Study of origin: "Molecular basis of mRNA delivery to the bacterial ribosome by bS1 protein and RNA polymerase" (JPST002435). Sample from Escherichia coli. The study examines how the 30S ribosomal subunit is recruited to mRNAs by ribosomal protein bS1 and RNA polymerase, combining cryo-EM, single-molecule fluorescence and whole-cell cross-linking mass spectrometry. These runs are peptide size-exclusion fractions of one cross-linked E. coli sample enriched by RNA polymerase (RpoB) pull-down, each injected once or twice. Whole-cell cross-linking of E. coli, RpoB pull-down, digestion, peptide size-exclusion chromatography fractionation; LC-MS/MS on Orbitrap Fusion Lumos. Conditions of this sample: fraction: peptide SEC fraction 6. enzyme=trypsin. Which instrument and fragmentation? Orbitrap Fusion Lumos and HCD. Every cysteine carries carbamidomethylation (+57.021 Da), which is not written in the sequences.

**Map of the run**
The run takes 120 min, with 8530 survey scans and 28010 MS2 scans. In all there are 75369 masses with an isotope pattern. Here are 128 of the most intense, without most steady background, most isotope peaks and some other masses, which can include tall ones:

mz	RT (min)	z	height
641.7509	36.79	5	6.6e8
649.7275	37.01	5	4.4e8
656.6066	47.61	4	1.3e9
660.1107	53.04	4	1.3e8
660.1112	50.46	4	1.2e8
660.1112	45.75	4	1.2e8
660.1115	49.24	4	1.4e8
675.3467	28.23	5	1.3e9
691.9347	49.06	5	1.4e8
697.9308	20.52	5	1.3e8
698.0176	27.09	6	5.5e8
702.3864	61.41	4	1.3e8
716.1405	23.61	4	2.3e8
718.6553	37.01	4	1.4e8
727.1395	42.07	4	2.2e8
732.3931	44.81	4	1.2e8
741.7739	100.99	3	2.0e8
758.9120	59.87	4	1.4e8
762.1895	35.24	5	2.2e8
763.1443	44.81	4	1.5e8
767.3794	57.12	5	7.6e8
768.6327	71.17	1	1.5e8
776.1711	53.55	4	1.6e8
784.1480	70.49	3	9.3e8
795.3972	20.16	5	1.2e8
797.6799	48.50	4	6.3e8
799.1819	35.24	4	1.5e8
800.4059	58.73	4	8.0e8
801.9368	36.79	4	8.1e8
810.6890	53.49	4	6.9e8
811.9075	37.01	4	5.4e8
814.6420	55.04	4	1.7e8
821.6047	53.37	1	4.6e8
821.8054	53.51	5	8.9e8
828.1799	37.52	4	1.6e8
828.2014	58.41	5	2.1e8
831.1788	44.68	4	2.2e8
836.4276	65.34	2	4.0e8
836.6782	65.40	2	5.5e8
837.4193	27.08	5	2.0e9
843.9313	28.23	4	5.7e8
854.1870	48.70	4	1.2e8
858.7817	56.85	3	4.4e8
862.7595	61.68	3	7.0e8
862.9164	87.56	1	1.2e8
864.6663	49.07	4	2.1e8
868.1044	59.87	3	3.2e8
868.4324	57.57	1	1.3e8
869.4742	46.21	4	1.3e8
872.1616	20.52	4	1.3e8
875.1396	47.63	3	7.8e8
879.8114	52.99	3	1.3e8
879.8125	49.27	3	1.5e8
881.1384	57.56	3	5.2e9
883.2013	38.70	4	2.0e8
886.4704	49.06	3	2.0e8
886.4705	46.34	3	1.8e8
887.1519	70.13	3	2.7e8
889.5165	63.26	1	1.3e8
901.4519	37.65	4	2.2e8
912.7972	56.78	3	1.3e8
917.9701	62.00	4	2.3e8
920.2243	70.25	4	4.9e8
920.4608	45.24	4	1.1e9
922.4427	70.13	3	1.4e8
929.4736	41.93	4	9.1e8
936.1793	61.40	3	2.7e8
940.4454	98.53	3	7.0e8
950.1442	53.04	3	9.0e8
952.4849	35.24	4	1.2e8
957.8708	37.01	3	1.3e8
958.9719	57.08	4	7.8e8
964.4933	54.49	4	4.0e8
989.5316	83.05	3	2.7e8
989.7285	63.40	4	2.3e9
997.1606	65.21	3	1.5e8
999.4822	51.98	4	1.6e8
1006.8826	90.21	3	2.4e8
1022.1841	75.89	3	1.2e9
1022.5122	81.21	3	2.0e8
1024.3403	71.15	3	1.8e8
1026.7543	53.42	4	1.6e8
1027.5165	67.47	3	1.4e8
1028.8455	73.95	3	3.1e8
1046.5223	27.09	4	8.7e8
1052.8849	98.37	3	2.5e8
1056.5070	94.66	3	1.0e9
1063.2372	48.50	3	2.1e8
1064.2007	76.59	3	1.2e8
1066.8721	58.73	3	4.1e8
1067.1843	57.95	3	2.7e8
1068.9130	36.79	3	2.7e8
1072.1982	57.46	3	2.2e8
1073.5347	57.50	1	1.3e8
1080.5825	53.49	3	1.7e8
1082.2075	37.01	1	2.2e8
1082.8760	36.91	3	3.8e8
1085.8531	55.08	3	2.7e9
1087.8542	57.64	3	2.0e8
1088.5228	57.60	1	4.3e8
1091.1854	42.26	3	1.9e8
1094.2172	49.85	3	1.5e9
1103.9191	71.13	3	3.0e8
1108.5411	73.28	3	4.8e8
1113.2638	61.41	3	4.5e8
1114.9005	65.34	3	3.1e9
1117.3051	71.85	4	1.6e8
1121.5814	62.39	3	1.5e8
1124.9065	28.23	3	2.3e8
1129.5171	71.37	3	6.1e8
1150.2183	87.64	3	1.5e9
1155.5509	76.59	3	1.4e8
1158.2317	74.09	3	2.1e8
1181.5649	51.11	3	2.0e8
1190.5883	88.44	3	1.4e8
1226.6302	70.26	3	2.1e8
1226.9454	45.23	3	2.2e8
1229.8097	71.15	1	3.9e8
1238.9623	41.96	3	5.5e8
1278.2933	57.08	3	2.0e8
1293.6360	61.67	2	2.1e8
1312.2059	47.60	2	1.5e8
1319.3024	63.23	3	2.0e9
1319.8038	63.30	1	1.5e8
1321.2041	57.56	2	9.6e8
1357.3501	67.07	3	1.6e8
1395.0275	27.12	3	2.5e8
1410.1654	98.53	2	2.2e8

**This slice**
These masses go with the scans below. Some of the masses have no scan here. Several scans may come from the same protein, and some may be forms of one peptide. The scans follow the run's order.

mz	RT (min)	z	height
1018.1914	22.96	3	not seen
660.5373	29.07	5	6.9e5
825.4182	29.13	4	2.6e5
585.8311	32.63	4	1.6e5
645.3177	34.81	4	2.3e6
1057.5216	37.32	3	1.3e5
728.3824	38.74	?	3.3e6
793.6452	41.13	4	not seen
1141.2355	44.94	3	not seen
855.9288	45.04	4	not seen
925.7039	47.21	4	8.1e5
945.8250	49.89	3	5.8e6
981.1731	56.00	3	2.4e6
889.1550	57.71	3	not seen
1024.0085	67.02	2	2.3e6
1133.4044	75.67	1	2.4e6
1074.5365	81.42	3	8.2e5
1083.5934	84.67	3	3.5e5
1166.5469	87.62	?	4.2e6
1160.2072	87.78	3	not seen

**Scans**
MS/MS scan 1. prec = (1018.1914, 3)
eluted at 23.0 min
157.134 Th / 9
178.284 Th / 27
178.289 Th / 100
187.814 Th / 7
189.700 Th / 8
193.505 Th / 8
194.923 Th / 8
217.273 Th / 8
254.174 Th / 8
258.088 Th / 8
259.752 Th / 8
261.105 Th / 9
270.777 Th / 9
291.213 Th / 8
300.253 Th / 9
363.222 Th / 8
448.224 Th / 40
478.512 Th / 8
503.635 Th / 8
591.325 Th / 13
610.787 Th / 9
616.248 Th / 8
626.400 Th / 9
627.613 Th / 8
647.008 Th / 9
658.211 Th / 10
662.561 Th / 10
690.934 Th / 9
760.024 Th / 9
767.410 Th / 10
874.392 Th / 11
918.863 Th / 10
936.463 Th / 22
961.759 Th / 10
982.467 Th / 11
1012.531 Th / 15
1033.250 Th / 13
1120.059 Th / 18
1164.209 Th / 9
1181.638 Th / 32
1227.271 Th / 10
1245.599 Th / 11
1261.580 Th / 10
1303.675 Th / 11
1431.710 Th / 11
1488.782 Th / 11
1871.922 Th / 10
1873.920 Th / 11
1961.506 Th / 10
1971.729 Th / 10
Sequence: LARPGSDVALDDQLYQEPQAAPVAVPM[Oxidation]GK (0.60)
Labelled peaks: a2 157.134 | y4 448.224 | y12²⁺ 591.325 | b17²⁺ 936.463 | b21²⁺ 1120.059 | y12 1181.638 | b17 1871.922

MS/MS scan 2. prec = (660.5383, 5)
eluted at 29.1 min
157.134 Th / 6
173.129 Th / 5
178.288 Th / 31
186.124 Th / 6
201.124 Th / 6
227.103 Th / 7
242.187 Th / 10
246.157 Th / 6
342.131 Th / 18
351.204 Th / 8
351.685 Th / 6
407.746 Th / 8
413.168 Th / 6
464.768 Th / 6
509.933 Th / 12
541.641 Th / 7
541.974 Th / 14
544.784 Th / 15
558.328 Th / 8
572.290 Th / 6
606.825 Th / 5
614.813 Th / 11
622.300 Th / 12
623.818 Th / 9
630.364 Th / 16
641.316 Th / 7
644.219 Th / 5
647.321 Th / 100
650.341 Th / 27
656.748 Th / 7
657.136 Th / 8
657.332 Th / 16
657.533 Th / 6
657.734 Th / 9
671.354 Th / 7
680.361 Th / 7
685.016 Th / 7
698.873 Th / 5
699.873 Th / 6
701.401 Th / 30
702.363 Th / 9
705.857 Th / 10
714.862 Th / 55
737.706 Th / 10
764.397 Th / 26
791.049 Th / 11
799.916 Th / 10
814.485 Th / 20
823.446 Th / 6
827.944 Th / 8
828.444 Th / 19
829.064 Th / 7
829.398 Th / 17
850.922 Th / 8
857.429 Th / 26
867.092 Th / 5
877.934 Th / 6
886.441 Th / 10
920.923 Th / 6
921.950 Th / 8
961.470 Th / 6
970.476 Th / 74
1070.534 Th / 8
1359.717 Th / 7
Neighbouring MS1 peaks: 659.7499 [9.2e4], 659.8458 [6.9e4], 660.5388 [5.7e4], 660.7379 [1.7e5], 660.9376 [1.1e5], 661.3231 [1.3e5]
Sequence: AGKPYLALNCASIPEDAVESELFGHAPEGKK (0.99)
Labelled peaks: int SI-CO 173.129 | int GK 186.124 | int SI 201.124 | int PE 227.103 | int PED 342.131 | b7²⁺ 351.204 | b8²⁺ 407.746 | int PEDA 413.168 | b9²⁺ 464.768 | y14³⁺ 509.933 | b10²⁺ 544.784 | y5 558.328 | y11²⁺ 606.825 | b12-H2O²⁺ 614.813 | b12²⁺ 623.818 | b6 630.364 | y18³⁺ 647.321 | y12²⁺ 650.341 | p-NH3⁵⁺ 657.136 | p-NH3⁵⁺ M+1 657.332 | p-NH3⁵⁺ M+2 657.533 | p-NH3⁵⁺ M+3 657.734 | b13-H2O²⁺ 671.354 | b13²⁺ 680.361 | y19³⁺ 685.016 | b7 701.401 | y13-H2O²⁺ 705.857 | y13²⁺ 714.862 | y21³⁺ 737.706 | y14²⁺ 764.397 | y22³⁺ 791.049 | y15²⁺ 799.916 | b8 814.485 | y8 823.446 | y23³⁺ 829.064 | y23³⁺ M+1 829.398 | b16²⁺ 850.922 | y16²⁺ 857.429 | b17-NH3²⁺ 877.934 | b17²⁺ 886.441 | y17²⁺ 921.950 | y18-H2O²⁺ 961.470 | y18²⁺ 970.476 | y20²⁺ 1070.534 | b13 1359.717

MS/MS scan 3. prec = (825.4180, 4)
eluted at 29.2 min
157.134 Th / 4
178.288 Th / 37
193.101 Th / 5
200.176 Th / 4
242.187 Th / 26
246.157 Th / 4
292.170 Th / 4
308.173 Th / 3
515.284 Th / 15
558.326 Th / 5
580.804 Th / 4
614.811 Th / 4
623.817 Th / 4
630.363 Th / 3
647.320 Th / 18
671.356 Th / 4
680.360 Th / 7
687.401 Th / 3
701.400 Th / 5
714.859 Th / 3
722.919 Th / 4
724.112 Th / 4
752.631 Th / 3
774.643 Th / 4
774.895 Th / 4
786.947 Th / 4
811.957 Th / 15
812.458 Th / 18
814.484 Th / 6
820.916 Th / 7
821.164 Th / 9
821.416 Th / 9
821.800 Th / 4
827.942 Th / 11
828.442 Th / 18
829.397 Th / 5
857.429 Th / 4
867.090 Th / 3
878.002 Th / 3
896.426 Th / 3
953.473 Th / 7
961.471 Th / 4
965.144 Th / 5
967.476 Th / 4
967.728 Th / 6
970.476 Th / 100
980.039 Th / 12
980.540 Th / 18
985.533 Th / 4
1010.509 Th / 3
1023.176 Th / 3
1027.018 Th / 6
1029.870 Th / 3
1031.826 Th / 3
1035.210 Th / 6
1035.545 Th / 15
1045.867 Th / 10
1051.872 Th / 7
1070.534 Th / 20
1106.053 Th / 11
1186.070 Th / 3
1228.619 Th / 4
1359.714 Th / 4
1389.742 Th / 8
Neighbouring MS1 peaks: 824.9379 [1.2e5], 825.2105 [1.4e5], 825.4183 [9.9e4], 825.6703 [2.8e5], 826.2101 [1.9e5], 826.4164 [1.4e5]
The same neutral mass as scan 2, at another charge and at about the same time. Shared peaks include that scan's b13, b13²⁺, y5, y13²⁺, y16²⁺, y18²⁺, y18³⁺ and y20²⁺.
Sequence: AGKPYLALNCASIPEDAVESELFGHAPEGKK (0.90)
Labelled peaks: y5 558.326 | b12-H2O²⁺ 614.811 | b12²⁺ 623.817 | b6 630.363 | y18³⁺ 647.320 | b13-H2O²⁺ 671.356 | b13²⁺ 680.360 | b7 701.400 | y13²⁺ 714.859 | b8 814.484 | p-H2O⁴⁺ 820.916 | p-NH3⁴⁺ 821.164 | p-NH3⁴⁺ M+1 821.416 | y16²⁺ 857.429 | y18-H2O²⁺ 961.471 | y18²⁺ 970.476 | y19²⁺ 1027.018 | y20²⁺ 1070.534 | y21²⁺ 1106.053 | y22²⁺ 1186.070 | b12-H2O 1228.619 | b13 1359.714

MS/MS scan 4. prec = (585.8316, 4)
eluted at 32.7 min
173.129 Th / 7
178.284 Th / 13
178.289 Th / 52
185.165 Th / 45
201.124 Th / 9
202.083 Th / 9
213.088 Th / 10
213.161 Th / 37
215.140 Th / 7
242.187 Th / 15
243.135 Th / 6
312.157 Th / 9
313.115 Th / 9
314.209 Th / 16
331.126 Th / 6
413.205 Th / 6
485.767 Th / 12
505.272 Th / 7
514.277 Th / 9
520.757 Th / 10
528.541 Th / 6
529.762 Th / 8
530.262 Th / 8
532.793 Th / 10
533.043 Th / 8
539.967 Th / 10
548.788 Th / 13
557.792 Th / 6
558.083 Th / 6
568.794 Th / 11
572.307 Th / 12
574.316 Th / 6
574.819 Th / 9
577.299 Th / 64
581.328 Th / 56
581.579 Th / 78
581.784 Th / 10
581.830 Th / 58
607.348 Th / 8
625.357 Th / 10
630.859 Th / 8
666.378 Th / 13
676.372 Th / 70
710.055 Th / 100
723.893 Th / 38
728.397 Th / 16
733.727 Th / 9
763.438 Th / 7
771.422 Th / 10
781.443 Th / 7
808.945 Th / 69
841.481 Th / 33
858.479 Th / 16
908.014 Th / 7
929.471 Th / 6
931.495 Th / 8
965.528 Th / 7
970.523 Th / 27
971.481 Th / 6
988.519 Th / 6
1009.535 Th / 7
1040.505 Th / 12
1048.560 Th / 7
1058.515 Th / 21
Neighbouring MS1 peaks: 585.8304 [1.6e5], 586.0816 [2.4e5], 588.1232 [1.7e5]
Sequence: VLTPDVVGIDALVHDHQTVLAK (0.99)
Labelled peaks: a2 185.165 | y2-NH3 201.124 | int PD 213.088 | b2 213.161 | int LT 215.140 | int PDV 312.157 | b3 314.209 | int TPDV 413.205 | y20⁴⁺ 532.793 | y20⁴⁺ M+1 533.043 | y10²⁺ 574.316 | y10²⁺ M+1 574.819 | p-H2O⁴⁺ 581.328 | p-NH3⁴⁺ 581.579 | p-NH3⁴⁺ M+1 581.830 | b6-H2O 607.348 | b6 625.357 | y11²⁺ 630.859 | y12²⁺ 666.378 | y19³⁺ 676.372 | y20³⁺ 710.055 | y13²⁺ 723.893 | b8-H2O 763.438 | y14-H2O²⁺ 771.422 | b8 781.443 | y15²⁺ 808.945 | y16²⁺ 858.479 | y17²⁺ 908.014 | y18²⁺ 965.528 | y9 1048.560

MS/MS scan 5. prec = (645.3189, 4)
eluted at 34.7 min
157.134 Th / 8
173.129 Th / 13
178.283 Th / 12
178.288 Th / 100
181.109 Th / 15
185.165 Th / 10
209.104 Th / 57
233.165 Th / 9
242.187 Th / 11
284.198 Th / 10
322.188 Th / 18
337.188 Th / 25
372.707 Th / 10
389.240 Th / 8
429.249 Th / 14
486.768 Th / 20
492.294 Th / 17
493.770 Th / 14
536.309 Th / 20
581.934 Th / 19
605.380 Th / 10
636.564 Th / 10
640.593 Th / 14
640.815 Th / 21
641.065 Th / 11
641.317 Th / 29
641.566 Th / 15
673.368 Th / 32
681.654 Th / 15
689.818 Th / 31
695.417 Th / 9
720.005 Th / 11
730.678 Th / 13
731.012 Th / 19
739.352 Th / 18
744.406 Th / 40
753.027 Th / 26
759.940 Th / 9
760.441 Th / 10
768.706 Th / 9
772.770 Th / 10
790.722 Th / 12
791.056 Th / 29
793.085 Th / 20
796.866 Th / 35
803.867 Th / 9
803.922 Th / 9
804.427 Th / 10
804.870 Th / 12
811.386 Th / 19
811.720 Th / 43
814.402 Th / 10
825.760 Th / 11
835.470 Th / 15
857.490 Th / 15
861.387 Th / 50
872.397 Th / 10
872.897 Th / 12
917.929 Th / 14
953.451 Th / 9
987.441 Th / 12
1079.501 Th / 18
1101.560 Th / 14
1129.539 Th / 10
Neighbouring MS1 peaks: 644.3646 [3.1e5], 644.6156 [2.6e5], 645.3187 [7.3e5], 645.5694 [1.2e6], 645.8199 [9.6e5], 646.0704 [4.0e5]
Sequence: HAIVAITEHMCDVDELAHFIEK (0.99)
Labelled peaks: a2 181.109 | b2 209.104 | int AIV 284.198 | b3 322.188 | y5²⁺ 337.188 | y6²⁺ 372.707 | y3 389.240 | y7²⁺ 429.249 | b9²⁺ 486.768 | b5 492.294 | y8²⁺ 493.770 | y4 536.309 | y14³⁺ 581.934 | b6 605.380 | p-H2O⁴⁺ 640.815 | p-NH3⁴⁺ 641.065 | p-NH3⁴⁺ M+1 641.317 | p-NH3⁴⁺ M+2 641.566 | y5 673.368 | b18³⁺ 681.654 | b12²⁺ 689.818 | y18³⁺ 720.005 | b19³⁺ 730.678 | b19³⁺ M+1 731.012 | b13²⁺ 739.352 | y6 744.406 | y19³⁺ 753.027 | y20³⁺ 790.722 | y20³⁺ M+1 791.056 | b14²⁺ 796.866 | y13²⁺ 803.867 | b21³⁺ 811.386 | b21³⁺ M+1 811.720 | y21³⁺ 814.402 | b8 835.470 | y7 857.490 | b15²⁺ 861.387 | y14²⁺ 872.397 | y14²⁺ M+1 872.897 | b16²⁺ 917.929 | b17²⁺ 953.451 | y16²⁺ 987.441 | y18²⁺ 1079.501 | y9 1101.560

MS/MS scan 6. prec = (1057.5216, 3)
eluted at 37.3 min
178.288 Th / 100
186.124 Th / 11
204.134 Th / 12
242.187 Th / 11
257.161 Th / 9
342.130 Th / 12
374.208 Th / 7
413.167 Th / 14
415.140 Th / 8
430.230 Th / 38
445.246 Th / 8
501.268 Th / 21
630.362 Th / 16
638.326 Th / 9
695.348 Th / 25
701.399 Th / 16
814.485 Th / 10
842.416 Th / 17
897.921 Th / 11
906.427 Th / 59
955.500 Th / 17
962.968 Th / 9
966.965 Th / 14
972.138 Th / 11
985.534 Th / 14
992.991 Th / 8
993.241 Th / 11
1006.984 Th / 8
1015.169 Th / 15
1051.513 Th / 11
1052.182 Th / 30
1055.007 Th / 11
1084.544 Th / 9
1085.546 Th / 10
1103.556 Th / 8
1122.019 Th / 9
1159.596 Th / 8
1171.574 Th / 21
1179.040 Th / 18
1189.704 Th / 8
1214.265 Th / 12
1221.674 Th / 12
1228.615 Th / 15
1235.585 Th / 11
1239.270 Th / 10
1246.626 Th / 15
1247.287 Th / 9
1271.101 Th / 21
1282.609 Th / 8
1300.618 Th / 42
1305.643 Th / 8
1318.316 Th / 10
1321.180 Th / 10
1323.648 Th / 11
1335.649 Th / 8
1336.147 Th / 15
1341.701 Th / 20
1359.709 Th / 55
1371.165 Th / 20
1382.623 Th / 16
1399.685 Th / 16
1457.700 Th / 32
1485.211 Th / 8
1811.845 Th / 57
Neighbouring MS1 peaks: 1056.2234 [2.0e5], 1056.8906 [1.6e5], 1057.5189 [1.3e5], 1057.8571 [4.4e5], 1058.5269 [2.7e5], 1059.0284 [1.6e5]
Compared with scan 3, the neutral mass is about 128.10 Da lighter. The peaks in common include that scan's b6, b7, b8 and b13. Shifted by that mass, divided by the ion's charge: that scan's y5 to 430.230 (y4 here), y18²⁺ to 906.427 (y17²⁺ here), y19²⁺ to 962.968 (y18²⁺ here), y22²⁺ to 1122.019 (y21²⁺ here).
Sequence: AGKPYLALNCASIPEDAVESELFGHAPEGK (0.99)
Labelled peaks: y2-H2O 186.124 | y2 204.134 | b3 257.161 | int PED 342.130 | int PYL 374.208 | int PEDA 413.167 | y4 430.230 | int PYLA 445.246 | y5 501.268 | b6 630.362 | y6 638.326 | y7 695.348 | b7 701.399 | b8 814.485 | y8 842.416 | y17-NH3²⁺ 897.921 | y17²⁺ 906.427 | y9 955.500 | y18²⁺ 962.968 | y27³⁺ 972.138 | p-H2O³⁺ 1051.513 | y10 1084.544 | y10 M+1 1085.546 | y21²⁺ 1122.019 | b11 1159.596 | y11 1171.574 | y22²⁺ 1179.040 | b12-H2O 1228.615 | y23²⁺ 1235.585 | b12 1246.626 | y24²⁺ 1271.101 | y12-H2O 1282.609 | y12 1300.618 | b25²⁺ 1335.649 | b25²⁺ M+1 1336.147 | b13-H2O 1341.701 | b13 1359.709 | b26²⁺ 1371.165 | y13 1399.685 | y27²⁺ 1457.700 | y17 1811.845

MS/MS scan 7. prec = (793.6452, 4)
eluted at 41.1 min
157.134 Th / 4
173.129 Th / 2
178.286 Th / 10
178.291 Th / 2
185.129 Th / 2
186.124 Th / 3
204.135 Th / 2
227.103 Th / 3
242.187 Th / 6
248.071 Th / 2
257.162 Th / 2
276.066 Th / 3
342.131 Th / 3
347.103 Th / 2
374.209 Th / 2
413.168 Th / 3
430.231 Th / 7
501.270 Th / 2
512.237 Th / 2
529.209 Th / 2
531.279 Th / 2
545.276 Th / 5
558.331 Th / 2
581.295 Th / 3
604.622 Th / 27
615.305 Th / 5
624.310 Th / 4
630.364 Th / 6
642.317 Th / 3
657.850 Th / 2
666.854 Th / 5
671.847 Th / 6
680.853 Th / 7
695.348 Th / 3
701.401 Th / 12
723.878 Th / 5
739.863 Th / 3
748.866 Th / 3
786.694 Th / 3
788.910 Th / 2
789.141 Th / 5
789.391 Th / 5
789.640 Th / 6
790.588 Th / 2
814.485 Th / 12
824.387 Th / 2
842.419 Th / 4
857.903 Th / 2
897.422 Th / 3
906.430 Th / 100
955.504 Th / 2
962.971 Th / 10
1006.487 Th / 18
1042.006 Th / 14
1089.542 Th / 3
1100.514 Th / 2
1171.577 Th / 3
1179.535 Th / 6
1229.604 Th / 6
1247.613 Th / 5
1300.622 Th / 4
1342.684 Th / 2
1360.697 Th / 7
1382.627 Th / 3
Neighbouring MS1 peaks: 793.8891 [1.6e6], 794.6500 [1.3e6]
Compared with scan 6, this peptide measures about 1.01 Da heavier. Shared peaks include that scan's y5, y7, y8, y9, y11, y12, y17²⁺ and y18²⁺. Moved by the same mass, divided by the ion's charge: scan 6's b12 to 1247.613, b13 to 1360.697, y22²⁺ to 1179.535.
Sequence: AGKPYLALN[Deamidated]CASIPEDAVESELFGHAPEGK (0.90)
Labelled peaks: int LA-CO 157.134 | int LA 185.129 | y2-H2O 186.124 | y2 204.135 | int PE 227.103 | int N[Deamidated]C-CO 248.071 | b3 257.162 | int N[Deamidated]C 276.066 | int PED 342.131 | int N[Deamidated]CA 347.103 | int PYL 374.209 | int PEDA 413.168 | y4 430.231 | y5 501.270 | int PEDAV 512.237 | b10²⁺ 545.276 | int PYLAL 558.331 | y17³⁺ 604.622 | b12-H2O²⁺ 615.305 | b12²⁺ 624.310 | b6 630.364 | y18³⁺ 642.317 | b13-H2O²⁺ 671.847 | b13²⁺ 680.853 | y7 695.348 | b7 701.401 | y22³⁺ 786.694 | p-H2O⁴⁺ 789.141 | p-NH3⁴⁺ 789.391 | p-NH3⁴⁺ M+1 789.640 | b8 814.485 | y23³⁺ 824.387 | y8 842.419 | y16²⁺ 857.903 | y17-H2O²⁺ 897.422 | y17²⁺ 906.430 | y9 955.504 | y18²⁺ 962.971 | y19²⁺ 1006.487 | y20²⁺ 1042.006 | b10 1089.542 | b21-NH3²⁺ 1100.514 | y11 1171.577 | y22²⁺ 1179.535 | b12-H2O 1229.604 | b12 1247.613 | y12 1300.622 | b13-H2O 1342.684 | b13 1360.697

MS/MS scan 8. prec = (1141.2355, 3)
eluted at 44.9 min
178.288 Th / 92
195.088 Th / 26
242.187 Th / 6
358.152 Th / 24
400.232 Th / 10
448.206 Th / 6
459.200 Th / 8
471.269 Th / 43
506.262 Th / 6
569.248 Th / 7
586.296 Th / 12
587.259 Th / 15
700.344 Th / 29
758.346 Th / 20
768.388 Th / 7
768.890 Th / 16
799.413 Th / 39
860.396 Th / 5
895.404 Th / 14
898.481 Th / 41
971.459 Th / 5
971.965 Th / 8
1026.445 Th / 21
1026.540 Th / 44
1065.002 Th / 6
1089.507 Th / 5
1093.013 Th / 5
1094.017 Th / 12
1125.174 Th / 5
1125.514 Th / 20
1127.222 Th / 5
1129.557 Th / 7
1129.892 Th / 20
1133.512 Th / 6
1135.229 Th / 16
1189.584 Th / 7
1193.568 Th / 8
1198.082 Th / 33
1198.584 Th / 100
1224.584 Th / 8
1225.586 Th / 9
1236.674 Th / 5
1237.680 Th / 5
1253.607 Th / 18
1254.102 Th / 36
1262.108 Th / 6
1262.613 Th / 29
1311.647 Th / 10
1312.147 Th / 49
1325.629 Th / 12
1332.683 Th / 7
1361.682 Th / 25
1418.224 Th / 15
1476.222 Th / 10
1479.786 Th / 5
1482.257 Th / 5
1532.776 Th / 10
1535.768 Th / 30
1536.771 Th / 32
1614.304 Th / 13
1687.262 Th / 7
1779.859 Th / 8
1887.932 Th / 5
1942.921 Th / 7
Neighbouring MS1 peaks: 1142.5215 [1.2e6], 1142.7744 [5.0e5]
Sequence: GHYTQLVVQPLGWYN[Deamidated]EPLTVVMHGDDAPQR (0.95)
Labelled peaks: b2 195.088 | b3 358.152 | y3 400.232 | y8²⁺ 448.206 | b4 459.200 | y4 471.269 | int YTQL 506.262 | b5-H2O 569.248 | y5 586.296 | b5 587.259 | b6 700.344 | y7 758.346 | y14²⁺ 768.388 | b7 799.413 | y8 895.404 | b8 898.481 | y17²⁺ 971.965 | y9 1026.445 | b9 1026.540 | y18²⁺ 1065.002 | y10 1125.514 | p-H2O³⁺ 1135.229 | y21²⁺ 1198.584 | y11 1224.584 | y11 M+1 1225.586 | b11 1236.674 | b11 M+1 1237.680 | y22-H2O²⁺ 1253.607 | y22-NH3²⁺ 1254.102 | y22²⁺ 1262.613 | y23²⁺ 1312.147 | y12 1325.629 | b23²⁺ 1332.683 | y24²⁺ 1361.682 | y25²⁺ 1418.224 | b26²⁺ 1476.222 | b13 1479.786 | y26²⁺ 1482.257 | y27²⁺ 1532.776 | y14 1535.768 | y14 M+1 1536.771 | y28²⁺ 1614.304

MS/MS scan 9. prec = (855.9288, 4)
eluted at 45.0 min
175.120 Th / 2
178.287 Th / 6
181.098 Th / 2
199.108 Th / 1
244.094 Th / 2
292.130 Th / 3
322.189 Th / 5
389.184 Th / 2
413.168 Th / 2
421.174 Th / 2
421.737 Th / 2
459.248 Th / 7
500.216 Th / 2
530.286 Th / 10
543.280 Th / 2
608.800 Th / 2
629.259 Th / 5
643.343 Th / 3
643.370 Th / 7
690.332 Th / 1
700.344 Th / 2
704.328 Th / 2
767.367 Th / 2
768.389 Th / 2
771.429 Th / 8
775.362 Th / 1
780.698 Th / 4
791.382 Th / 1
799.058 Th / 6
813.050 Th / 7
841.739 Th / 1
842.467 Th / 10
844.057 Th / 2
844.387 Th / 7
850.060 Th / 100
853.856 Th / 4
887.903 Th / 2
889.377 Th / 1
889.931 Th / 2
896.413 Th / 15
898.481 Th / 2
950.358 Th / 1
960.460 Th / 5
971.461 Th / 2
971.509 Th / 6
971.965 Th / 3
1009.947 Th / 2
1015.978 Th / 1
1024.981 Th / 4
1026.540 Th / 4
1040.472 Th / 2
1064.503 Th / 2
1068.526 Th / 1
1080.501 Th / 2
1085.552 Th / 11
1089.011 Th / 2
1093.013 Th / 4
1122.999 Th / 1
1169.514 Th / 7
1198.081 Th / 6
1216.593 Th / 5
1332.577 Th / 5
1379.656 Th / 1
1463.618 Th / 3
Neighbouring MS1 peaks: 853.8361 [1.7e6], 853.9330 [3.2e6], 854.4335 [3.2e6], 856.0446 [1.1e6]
Relative to scan 8, the neutral mass is about 1.00 Da lighter. Shared peaks include that scan's b6, b8, b9 and y14²⁺. Shifted by that mass, divided by the ion's charge: scan 8's y17²⁺ to 971.461, y18²⁺ to 1064.503, y21²⁺ to 1198.081.
Sequence: GHYTQLVVQPLGWYNEPLTVVMHGDDAPQR (0.90)
Labelled peaks: y1 175.120 | b6 700.344 | y14²⁺ 768.389 | y21³⁺ 799.058 | y22³⁺ 841.739 | y16²⁺ 889.931 | b8 898.481 | y17²⁺ 971.461 | y17²⁺ M+1 971.965 | b9 1026.540 | y18²⁺ 1064.503 | y19²⁺ 1093.013 | y21²⁺ 1198.081

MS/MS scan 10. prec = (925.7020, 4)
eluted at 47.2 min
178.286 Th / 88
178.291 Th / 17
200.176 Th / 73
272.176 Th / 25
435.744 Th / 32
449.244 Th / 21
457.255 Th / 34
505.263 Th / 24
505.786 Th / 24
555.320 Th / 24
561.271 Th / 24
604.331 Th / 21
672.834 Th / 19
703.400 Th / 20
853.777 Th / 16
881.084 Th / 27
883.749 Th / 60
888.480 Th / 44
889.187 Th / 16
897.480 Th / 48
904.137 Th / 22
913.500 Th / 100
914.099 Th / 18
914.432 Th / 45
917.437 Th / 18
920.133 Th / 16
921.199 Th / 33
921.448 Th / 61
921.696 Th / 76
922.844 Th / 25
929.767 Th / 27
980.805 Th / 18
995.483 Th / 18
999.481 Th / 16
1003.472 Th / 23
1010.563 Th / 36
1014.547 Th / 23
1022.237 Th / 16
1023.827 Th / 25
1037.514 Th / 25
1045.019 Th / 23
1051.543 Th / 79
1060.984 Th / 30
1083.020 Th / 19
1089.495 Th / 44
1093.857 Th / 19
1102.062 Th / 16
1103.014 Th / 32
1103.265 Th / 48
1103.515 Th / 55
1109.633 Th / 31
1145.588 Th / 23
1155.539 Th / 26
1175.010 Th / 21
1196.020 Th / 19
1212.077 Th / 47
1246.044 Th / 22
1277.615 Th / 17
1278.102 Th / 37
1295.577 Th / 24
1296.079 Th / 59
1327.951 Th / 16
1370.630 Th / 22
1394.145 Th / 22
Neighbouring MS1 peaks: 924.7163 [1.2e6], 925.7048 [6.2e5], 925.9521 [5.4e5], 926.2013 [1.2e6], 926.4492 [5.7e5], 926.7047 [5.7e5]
Sequence: CDKPVVMVGAMRPSTSMSADGPFNLYNAVVTAADK (0.90)
Labelled peaks: y5 505.263 | y6 604.331 | b12²⁺ 672.834 | y7 703.400 | b25³⁺ 883.749 | y9 888.480 | p-H2O⁴⁺ 921.199 | p-NH3⁴⁺ 921.448 | p-NH3⁴⁺ M+1 921.696 | b19²⁺ 1003.472 | y10 1051.543 | b20²⁺ 1060.984 | b21²⁺ 1089.495

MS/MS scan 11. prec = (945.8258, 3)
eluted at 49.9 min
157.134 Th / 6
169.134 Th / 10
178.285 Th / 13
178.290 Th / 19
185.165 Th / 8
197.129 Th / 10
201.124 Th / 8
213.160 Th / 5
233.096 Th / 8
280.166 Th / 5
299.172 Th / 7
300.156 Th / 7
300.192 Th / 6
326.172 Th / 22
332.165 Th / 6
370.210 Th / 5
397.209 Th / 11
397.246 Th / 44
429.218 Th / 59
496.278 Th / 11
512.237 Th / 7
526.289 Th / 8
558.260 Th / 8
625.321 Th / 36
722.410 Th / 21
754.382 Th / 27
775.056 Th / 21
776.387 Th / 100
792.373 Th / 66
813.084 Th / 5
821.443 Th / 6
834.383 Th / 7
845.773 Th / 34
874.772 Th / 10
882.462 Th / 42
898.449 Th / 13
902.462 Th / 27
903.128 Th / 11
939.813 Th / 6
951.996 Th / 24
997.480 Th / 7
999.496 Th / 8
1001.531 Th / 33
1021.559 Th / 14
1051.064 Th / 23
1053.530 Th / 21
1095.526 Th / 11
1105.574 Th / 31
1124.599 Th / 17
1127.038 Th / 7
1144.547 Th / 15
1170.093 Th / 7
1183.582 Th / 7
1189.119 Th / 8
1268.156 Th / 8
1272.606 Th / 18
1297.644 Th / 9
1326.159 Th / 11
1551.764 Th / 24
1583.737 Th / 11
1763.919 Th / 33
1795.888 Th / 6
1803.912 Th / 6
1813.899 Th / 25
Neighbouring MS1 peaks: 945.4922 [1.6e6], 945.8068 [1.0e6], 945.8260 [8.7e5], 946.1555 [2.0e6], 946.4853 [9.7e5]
Sequence: IAGGCEFVVVPEVEFSREDLVNEIK (0.90)
Labelled peaks: a2 157.134 | b4 299.172 | b8 834.383 | y15²⁺ 902.462 | p-H2O³⁺ 939.813 | y16²⁺ 951.996 | y17²⁺ 1001.531 | y18²⁺ 1051.064 | y19²⁺ 1124.599 | y20²⁺ 1189.119 | y22²⁺ 1297.644 | y23²⁺ 1326.159 | y15 1803.912

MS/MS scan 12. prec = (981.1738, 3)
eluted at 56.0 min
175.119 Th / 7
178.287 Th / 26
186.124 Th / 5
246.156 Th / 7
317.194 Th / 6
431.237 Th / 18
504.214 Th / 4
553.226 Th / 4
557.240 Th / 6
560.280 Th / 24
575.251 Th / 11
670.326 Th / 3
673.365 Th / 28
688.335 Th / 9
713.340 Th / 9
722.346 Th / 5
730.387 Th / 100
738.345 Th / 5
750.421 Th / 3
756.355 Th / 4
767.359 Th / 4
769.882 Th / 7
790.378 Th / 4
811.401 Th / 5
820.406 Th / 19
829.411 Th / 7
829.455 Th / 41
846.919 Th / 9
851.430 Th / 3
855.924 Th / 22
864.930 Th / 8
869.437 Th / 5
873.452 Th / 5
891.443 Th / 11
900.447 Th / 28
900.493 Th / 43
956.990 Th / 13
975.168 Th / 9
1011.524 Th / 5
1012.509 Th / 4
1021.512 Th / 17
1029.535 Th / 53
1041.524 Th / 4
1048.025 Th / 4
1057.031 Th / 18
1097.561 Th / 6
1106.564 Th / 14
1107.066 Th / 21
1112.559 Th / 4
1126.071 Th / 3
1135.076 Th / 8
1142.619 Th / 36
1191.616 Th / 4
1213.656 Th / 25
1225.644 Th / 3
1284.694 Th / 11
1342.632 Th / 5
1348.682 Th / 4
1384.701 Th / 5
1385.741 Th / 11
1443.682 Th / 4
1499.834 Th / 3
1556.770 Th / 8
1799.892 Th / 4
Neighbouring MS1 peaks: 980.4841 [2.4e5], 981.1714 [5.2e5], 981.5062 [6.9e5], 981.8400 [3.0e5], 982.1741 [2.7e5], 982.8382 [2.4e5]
Sequence: ETCLALGKPADDATLTAAIEAVGLENAAR (0.99)
Labelled peaks: y1 175.119 | int GK 186.124 | y2 246.156 | y3 317.194 | y4 431.237 | b4 504.214 | b5-H2O 557.240 | y5 560.280 | b5 575.251 | b6-H2O 670.326 | y6 673.365 | b6 688.335 | b14-H2O²⁺ 713.340 | b14²⁺ 722.346 | y7 730.387 | b15-H2O²⁺ 769.882 | b16-H2O²⁺ 820.406 | b16²⁺ 829.411 | y8 829.455 | b17-H2O²⁺ 855.924 | b17²⁺ 864.930 | b8 873.452 | b18-H2O²⁺ 891.443 | b18²⁺ 900.447 | y9 900.493 | b19²⁺ 956.990 | p-H2O³⁺ 975.168 | y10-H2O 1011.524 | y10-NH3 1012.509 | b20²⁺ 1021.512 | y10 1029.535 | b21-H2O²⁺ 1048.025 | b21²⁺ 1057.031 | b22-H2O²⁺ 1097.561 | b22²⁺ 1106.564 | b22²⁺ M+1 1107.066 | b23-H2O²⁺ 1126.071 | b23²⁺ 1135.076 | y11 1142.619 | b24²⁺ 1191.616 | y12 1213.656 | y13 1284.694 | b13 1342.632 | b27²⁺ 1348.682 | y14 1385.741 | b14 1443.682 | b15 1556.770 | b18 1799.892

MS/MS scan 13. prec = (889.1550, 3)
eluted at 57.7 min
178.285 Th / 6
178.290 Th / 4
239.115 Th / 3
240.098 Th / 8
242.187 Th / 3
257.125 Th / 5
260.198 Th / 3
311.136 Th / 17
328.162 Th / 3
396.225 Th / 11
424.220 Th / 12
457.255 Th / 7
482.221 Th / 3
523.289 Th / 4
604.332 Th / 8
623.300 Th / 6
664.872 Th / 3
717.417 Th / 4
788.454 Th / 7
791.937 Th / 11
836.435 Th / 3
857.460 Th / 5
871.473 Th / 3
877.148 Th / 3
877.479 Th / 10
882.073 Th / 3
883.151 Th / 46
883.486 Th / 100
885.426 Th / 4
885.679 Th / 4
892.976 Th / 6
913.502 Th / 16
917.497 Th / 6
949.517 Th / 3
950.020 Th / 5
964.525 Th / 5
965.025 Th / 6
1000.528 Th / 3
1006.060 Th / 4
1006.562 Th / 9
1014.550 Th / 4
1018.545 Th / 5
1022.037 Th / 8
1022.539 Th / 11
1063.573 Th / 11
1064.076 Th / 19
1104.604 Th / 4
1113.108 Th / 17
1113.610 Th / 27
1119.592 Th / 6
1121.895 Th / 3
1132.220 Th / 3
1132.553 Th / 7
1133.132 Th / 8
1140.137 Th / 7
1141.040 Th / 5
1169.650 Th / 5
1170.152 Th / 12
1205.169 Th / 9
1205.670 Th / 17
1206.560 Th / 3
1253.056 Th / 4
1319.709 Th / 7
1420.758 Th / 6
Sequence: QQAIVDLLLNHTSLTTEALSEQLK (0.99)
Labelled peaks: b2-H2O 239.115 | b2-NH3 240.098 | y2-H2O 242.187 | b2 257.125 | y2 260.198 | b3-NH3 311.136 | b3 328.162 | b4-NH3 424.220 | b5-NH3 523.289 | y5 604.332 | b12-H2O²⁺ 664.872 | y6 717.417 | y7 788.454 | y15²⁺ 836.435 | p-H2O³⁺ 883.151 | p-NH3³⁺ 883.486 | y16²⁺ 892.976 | y8 917.497 | y17²⁺ 949.517 | y17²⁺ M+1 950.020 | y9-H2O 1000.528 | y18²⁺ 1006.060 | y18²⁺ M+1 1006.562 | y9 1018.545 | y19²⁺ 1063.573 | y19²⁺ M+1 1064.076 | y20-NH3²⁺ 1104.604 | y20²⁺ 1113.108 | y20²⁺ M+1 1113.610 | y10 1119.592 | y21²⁺ 1169.650 | y21²⁺ M+1 1170.152 | y22²⁺ 1205.169 | y22²⁺ M+1 1205.670 | y12 1319.709 | y13 1420.758

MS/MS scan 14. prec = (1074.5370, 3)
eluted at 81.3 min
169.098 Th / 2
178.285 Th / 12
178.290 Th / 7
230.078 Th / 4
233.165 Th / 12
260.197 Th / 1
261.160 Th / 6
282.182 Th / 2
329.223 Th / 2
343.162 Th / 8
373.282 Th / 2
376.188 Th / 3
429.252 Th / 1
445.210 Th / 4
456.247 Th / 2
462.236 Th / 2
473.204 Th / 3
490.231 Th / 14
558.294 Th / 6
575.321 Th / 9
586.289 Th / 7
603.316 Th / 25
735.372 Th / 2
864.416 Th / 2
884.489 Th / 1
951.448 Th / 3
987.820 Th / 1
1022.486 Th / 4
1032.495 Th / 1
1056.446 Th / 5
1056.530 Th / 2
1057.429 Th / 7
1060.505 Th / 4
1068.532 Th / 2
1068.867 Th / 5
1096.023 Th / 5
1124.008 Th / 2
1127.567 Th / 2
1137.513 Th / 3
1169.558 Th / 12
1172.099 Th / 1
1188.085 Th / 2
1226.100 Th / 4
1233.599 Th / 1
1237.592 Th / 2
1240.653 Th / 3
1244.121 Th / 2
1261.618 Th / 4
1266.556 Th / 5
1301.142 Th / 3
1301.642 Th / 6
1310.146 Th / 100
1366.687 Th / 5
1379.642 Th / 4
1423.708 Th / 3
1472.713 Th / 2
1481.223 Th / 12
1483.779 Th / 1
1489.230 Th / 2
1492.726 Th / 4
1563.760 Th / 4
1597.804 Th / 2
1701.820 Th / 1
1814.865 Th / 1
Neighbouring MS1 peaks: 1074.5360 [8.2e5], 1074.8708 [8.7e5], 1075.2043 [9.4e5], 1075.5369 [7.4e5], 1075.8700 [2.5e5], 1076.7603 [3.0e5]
Sequence: FIDNLPAIFAGTFNHALLEDASECSDLLK (0.99)
Labelled peaks: int PA 169.098 | int DN 230.078 | a2 233.165 | y2 260.197 | b2 261.160 | int LPA 282.182 | int IDN 343.162 | y3 373.282 | b3 376.188 | int PAIF 429.252 | int IDNL 456.247 | a4 462.236 | b4-NH3 473.204 | b4 490.231 | a5 575.321 | b5-NH3 586.289 | b5 603.316 | y6 735.372 | y7 864.416 | b8 884.489 | y8 951.448 | y27³⁺ 987.820 | y9 1022.486 | y19²⁺ 1060.505 | p-H2O³⁺ 1068.532 | p-NH3³⁺ 1068.867 | y20²⁺ 1096.023 | b21-NH3²⁺ 1127.567 | y10 1137.513 | y21²⁺ 1169.558 | y22²⁺ 1226.100 | b23²⁺ 1244.121 | y23²⁺ 1261.618 | y11 1266.556 | y24-H2O²⁺ 1301.142 | y24-NH3²⁺ 1301.642 | y24²⁺ 1310.146 | y25²⁺ 1366.687 | y12 1379.642 | y26²⁺ 1423.708 | y27²⁺ 1481.223 | y13 1492.726 | y14 1563.760 | y16 1814.865

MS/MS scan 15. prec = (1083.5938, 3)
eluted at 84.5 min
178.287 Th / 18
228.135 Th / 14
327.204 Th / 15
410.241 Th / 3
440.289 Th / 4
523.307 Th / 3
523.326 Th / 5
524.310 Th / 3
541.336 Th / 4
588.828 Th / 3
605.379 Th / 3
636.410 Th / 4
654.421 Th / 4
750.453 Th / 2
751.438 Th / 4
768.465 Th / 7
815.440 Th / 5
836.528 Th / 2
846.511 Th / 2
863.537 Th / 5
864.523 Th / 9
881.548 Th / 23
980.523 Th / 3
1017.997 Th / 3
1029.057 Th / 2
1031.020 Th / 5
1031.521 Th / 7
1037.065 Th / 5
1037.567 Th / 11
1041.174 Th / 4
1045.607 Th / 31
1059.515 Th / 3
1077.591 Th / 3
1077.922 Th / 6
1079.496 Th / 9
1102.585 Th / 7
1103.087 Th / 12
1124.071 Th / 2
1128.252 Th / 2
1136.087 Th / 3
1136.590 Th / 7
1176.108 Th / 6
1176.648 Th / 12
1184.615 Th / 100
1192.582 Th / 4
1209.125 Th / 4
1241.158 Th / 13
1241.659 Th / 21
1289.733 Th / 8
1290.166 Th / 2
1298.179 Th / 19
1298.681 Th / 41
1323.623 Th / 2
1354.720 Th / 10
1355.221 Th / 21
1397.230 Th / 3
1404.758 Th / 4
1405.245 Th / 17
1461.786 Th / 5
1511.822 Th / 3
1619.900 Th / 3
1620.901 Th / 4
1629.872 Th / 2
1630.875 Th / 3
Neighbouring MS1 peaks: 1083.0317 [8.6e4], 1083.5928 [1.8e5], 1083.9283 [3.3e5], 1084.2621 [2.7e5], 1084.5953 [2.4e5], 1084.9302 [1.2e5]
Sequence: LNVLTLNLPPLRDCPQDIMPLTELFVAR (0.99)
Labelled peaks: b2 228.135 | b3 327.204 | b4 440.289 | y9²⁺ 523.307 | b5-H2O 523.326 | b5-NH3 524.310 | b5 541.336 | y10²⁺ 588.828 | y5 605.379 | b6-H2O 636.410 | b6 654.421 | b7-H2O 750.453 | b7-NH3 751.438 | b7 768.465 | y14²⁺ 815.440 | b8-H2O 863.537 | b8-NH3 864.523 | b8 881.548 | b17²⁺ 980.523 | y17²⁺ 1031.020 | y17²⁺ M+1 1031.521 | b18²⁺ 1037.065 | b18²⁺ M+1 1037.567 | y9 1045.607 | p-H2O³⁺ 1077.591 | p-NH3³⁺ 1077.922 | b19²⁺ 1102.585 | b19²⁺ M+1 1103.087 | y19²⁺ 1136.087 | y19²⁺ M+1 1136.590 | y20-NH3²⁺ 1176.108 | y10 1176.648 | y20²⁺ 1184.615 | y21²⁺ 1241.158 | y21²⁺ M+1 1241.659 | y11 1289.733 | y22²⁺ 1298.179 | y22²⁺ M+1 1298.681 | y23²⁺ 1354.720 | y23²⁺ M+1 1355.221 | y12 1404.758 | y24²⁺ 1405.245 | y25²⁺ 1461.786 | b14 1619.900 | b14 M+1 1620.901 | y14 1629.872 | y14 M+1 1630.875

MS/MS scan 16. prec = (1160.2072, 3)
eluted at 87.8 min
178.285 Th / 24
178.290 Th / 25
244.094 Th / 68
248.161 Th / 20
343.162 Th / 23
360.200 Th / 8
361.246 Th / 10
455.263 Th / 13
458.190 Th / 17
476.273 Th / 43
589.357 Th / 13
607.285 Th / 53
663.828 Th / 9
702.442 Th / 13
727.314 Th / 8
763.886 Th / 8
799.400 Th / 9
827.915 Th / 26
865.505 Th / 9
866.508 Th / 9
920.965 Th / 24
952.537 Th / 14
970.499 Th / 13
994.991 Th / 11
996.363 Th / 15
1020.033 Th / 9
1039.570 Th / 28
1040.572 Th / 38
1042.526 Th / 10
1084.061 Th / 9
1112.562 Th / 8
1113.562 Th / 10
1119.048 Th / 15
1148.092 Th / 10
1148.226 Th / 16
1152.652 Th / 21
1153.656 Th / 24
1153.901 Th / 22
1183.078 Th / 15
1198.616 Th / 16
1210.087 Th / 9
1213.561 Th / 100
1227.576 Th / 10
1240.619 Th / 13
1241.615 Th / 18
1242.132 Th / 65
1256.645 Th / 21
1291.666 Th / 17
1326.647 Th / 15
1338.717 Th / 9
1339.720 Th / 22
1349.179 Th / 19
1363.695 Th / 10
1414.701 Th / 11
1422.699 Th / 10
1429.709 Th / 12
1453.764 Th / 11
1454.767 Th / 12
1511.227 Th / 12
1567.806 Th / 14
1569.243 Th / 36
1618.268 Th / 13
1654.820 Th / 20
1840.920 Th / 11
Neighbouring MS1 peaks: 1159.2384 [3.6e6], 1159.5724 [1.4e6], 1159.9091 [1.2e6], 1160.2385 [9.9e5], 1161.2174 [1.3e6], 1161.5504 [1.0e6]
Sequence: DQVDYMDESTQQVVSVGASLIPFLEHDDANR (0.75)
Labelled peaks: b2 244.094 | b3 343.162 | y3 360.200 | int QQVV 455.263 | b4 458.190 | y10²⁺ 607.285 | y11²⁺ 663.828 | y6 727.314 | y13²⁺ 763.886 | y14²⁺ 799.400 | y15²⁺ 827.915 | y17²⁺ 920.965 | y18²⁺ 970.499 | b8 996.363 | y19²⁺ 1020.033 | y20²⁺ 1084.061 | y21²⁺ 1148.092 | y22²⁺ 1198.616 | y10 1213.561 | y23²⁺ 1242.132 | y11 1326.647 | y12-NH3 1422.699 | y27²⁺ 1511.227 | y29²⁺ 1618.268 | y15 1654.820 | y17 1840.920

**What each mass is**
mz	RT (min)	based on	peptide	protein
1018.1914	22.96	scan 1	LARPGSDVALDDQLYQEPQAAPVAVPM[Oxidation]GK (uncertain)	dnaT, if the peptide is right
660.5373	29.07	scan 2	AGKPYLALNCASIPEDAVESELFGHAPEGKK	tyrR
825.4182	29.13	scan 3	AGKPYLALNCASIPEDAVESELFGHAPEGKK	tyrR
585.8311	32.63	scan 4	VLTPDVVGIDALVHDHQTVLAK	dnaT
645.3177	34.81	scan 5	HAIVAITEHMCDVDELAHFIEK	pfkA
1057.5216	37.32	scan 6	AGKPYLALNCASIPEDAVESELFGHAPEGK	tyrR
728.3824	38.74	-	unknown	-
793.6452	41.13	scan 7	AGKPYLALN[Deamidated]CASIPEDAVESELFGHAPEGK	tyrR
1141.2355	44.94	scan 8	GHYTQLVVQPLGWYN[Deamidated]EPLTVVMHGDDAPQR	cysA
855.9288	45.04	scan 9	GHYTQLVVQPLGWYNEPLTVVMHGDDAPQR	cysA
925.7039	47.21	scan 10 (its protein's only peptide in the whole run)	CDKPVVMVGAMRPSTSMSADGPFNLYNAVVTAADK	ansB (rests on one peptide)
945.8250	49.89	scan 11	IAGGCEFVVVPEVEFSREDLVNEIK	pfkA
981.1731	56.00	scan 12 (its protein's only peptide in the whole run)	ETCLALGKPADDATLTAAIEAVGLENAAR	nikD (rests on one peptide)
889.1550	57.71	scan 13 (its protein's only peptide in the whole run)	QQAIVDLLLNHTSLTTEALSEQLK	fucR (rests on one peptide)
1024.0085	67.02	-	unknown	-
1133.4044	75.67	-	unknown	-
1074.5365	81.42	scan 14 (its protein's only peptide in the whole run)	FIDNLPAIFAGTFNHALLEDASECSDLLK	dgt (rests on one peptide)
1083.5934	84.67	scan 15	LNVLTLNLPPLRDCPQDIMPLTELFVAR	tyrR
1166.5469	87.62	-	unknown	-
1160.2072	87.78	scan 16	DQVDYMDESTQQVVSVGASLIPFLEHDDANR (uncertain)	-

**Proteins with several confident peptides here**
- Scans 2, 3, 6, 7 and 15: 3 peptides of HTH-type transcriptional regulatory protein TyrR (tyrR, P07604). These scans cover residues 254-284 and 360-387 of its 513 residues.
- Scans 5 and 11: 2 peptides of ATP-dependent 6-phosphofructokinase isozyme 1 (pfkA, P0A797). These scans cover residues 183-207 and 216-237 of its 320 residues.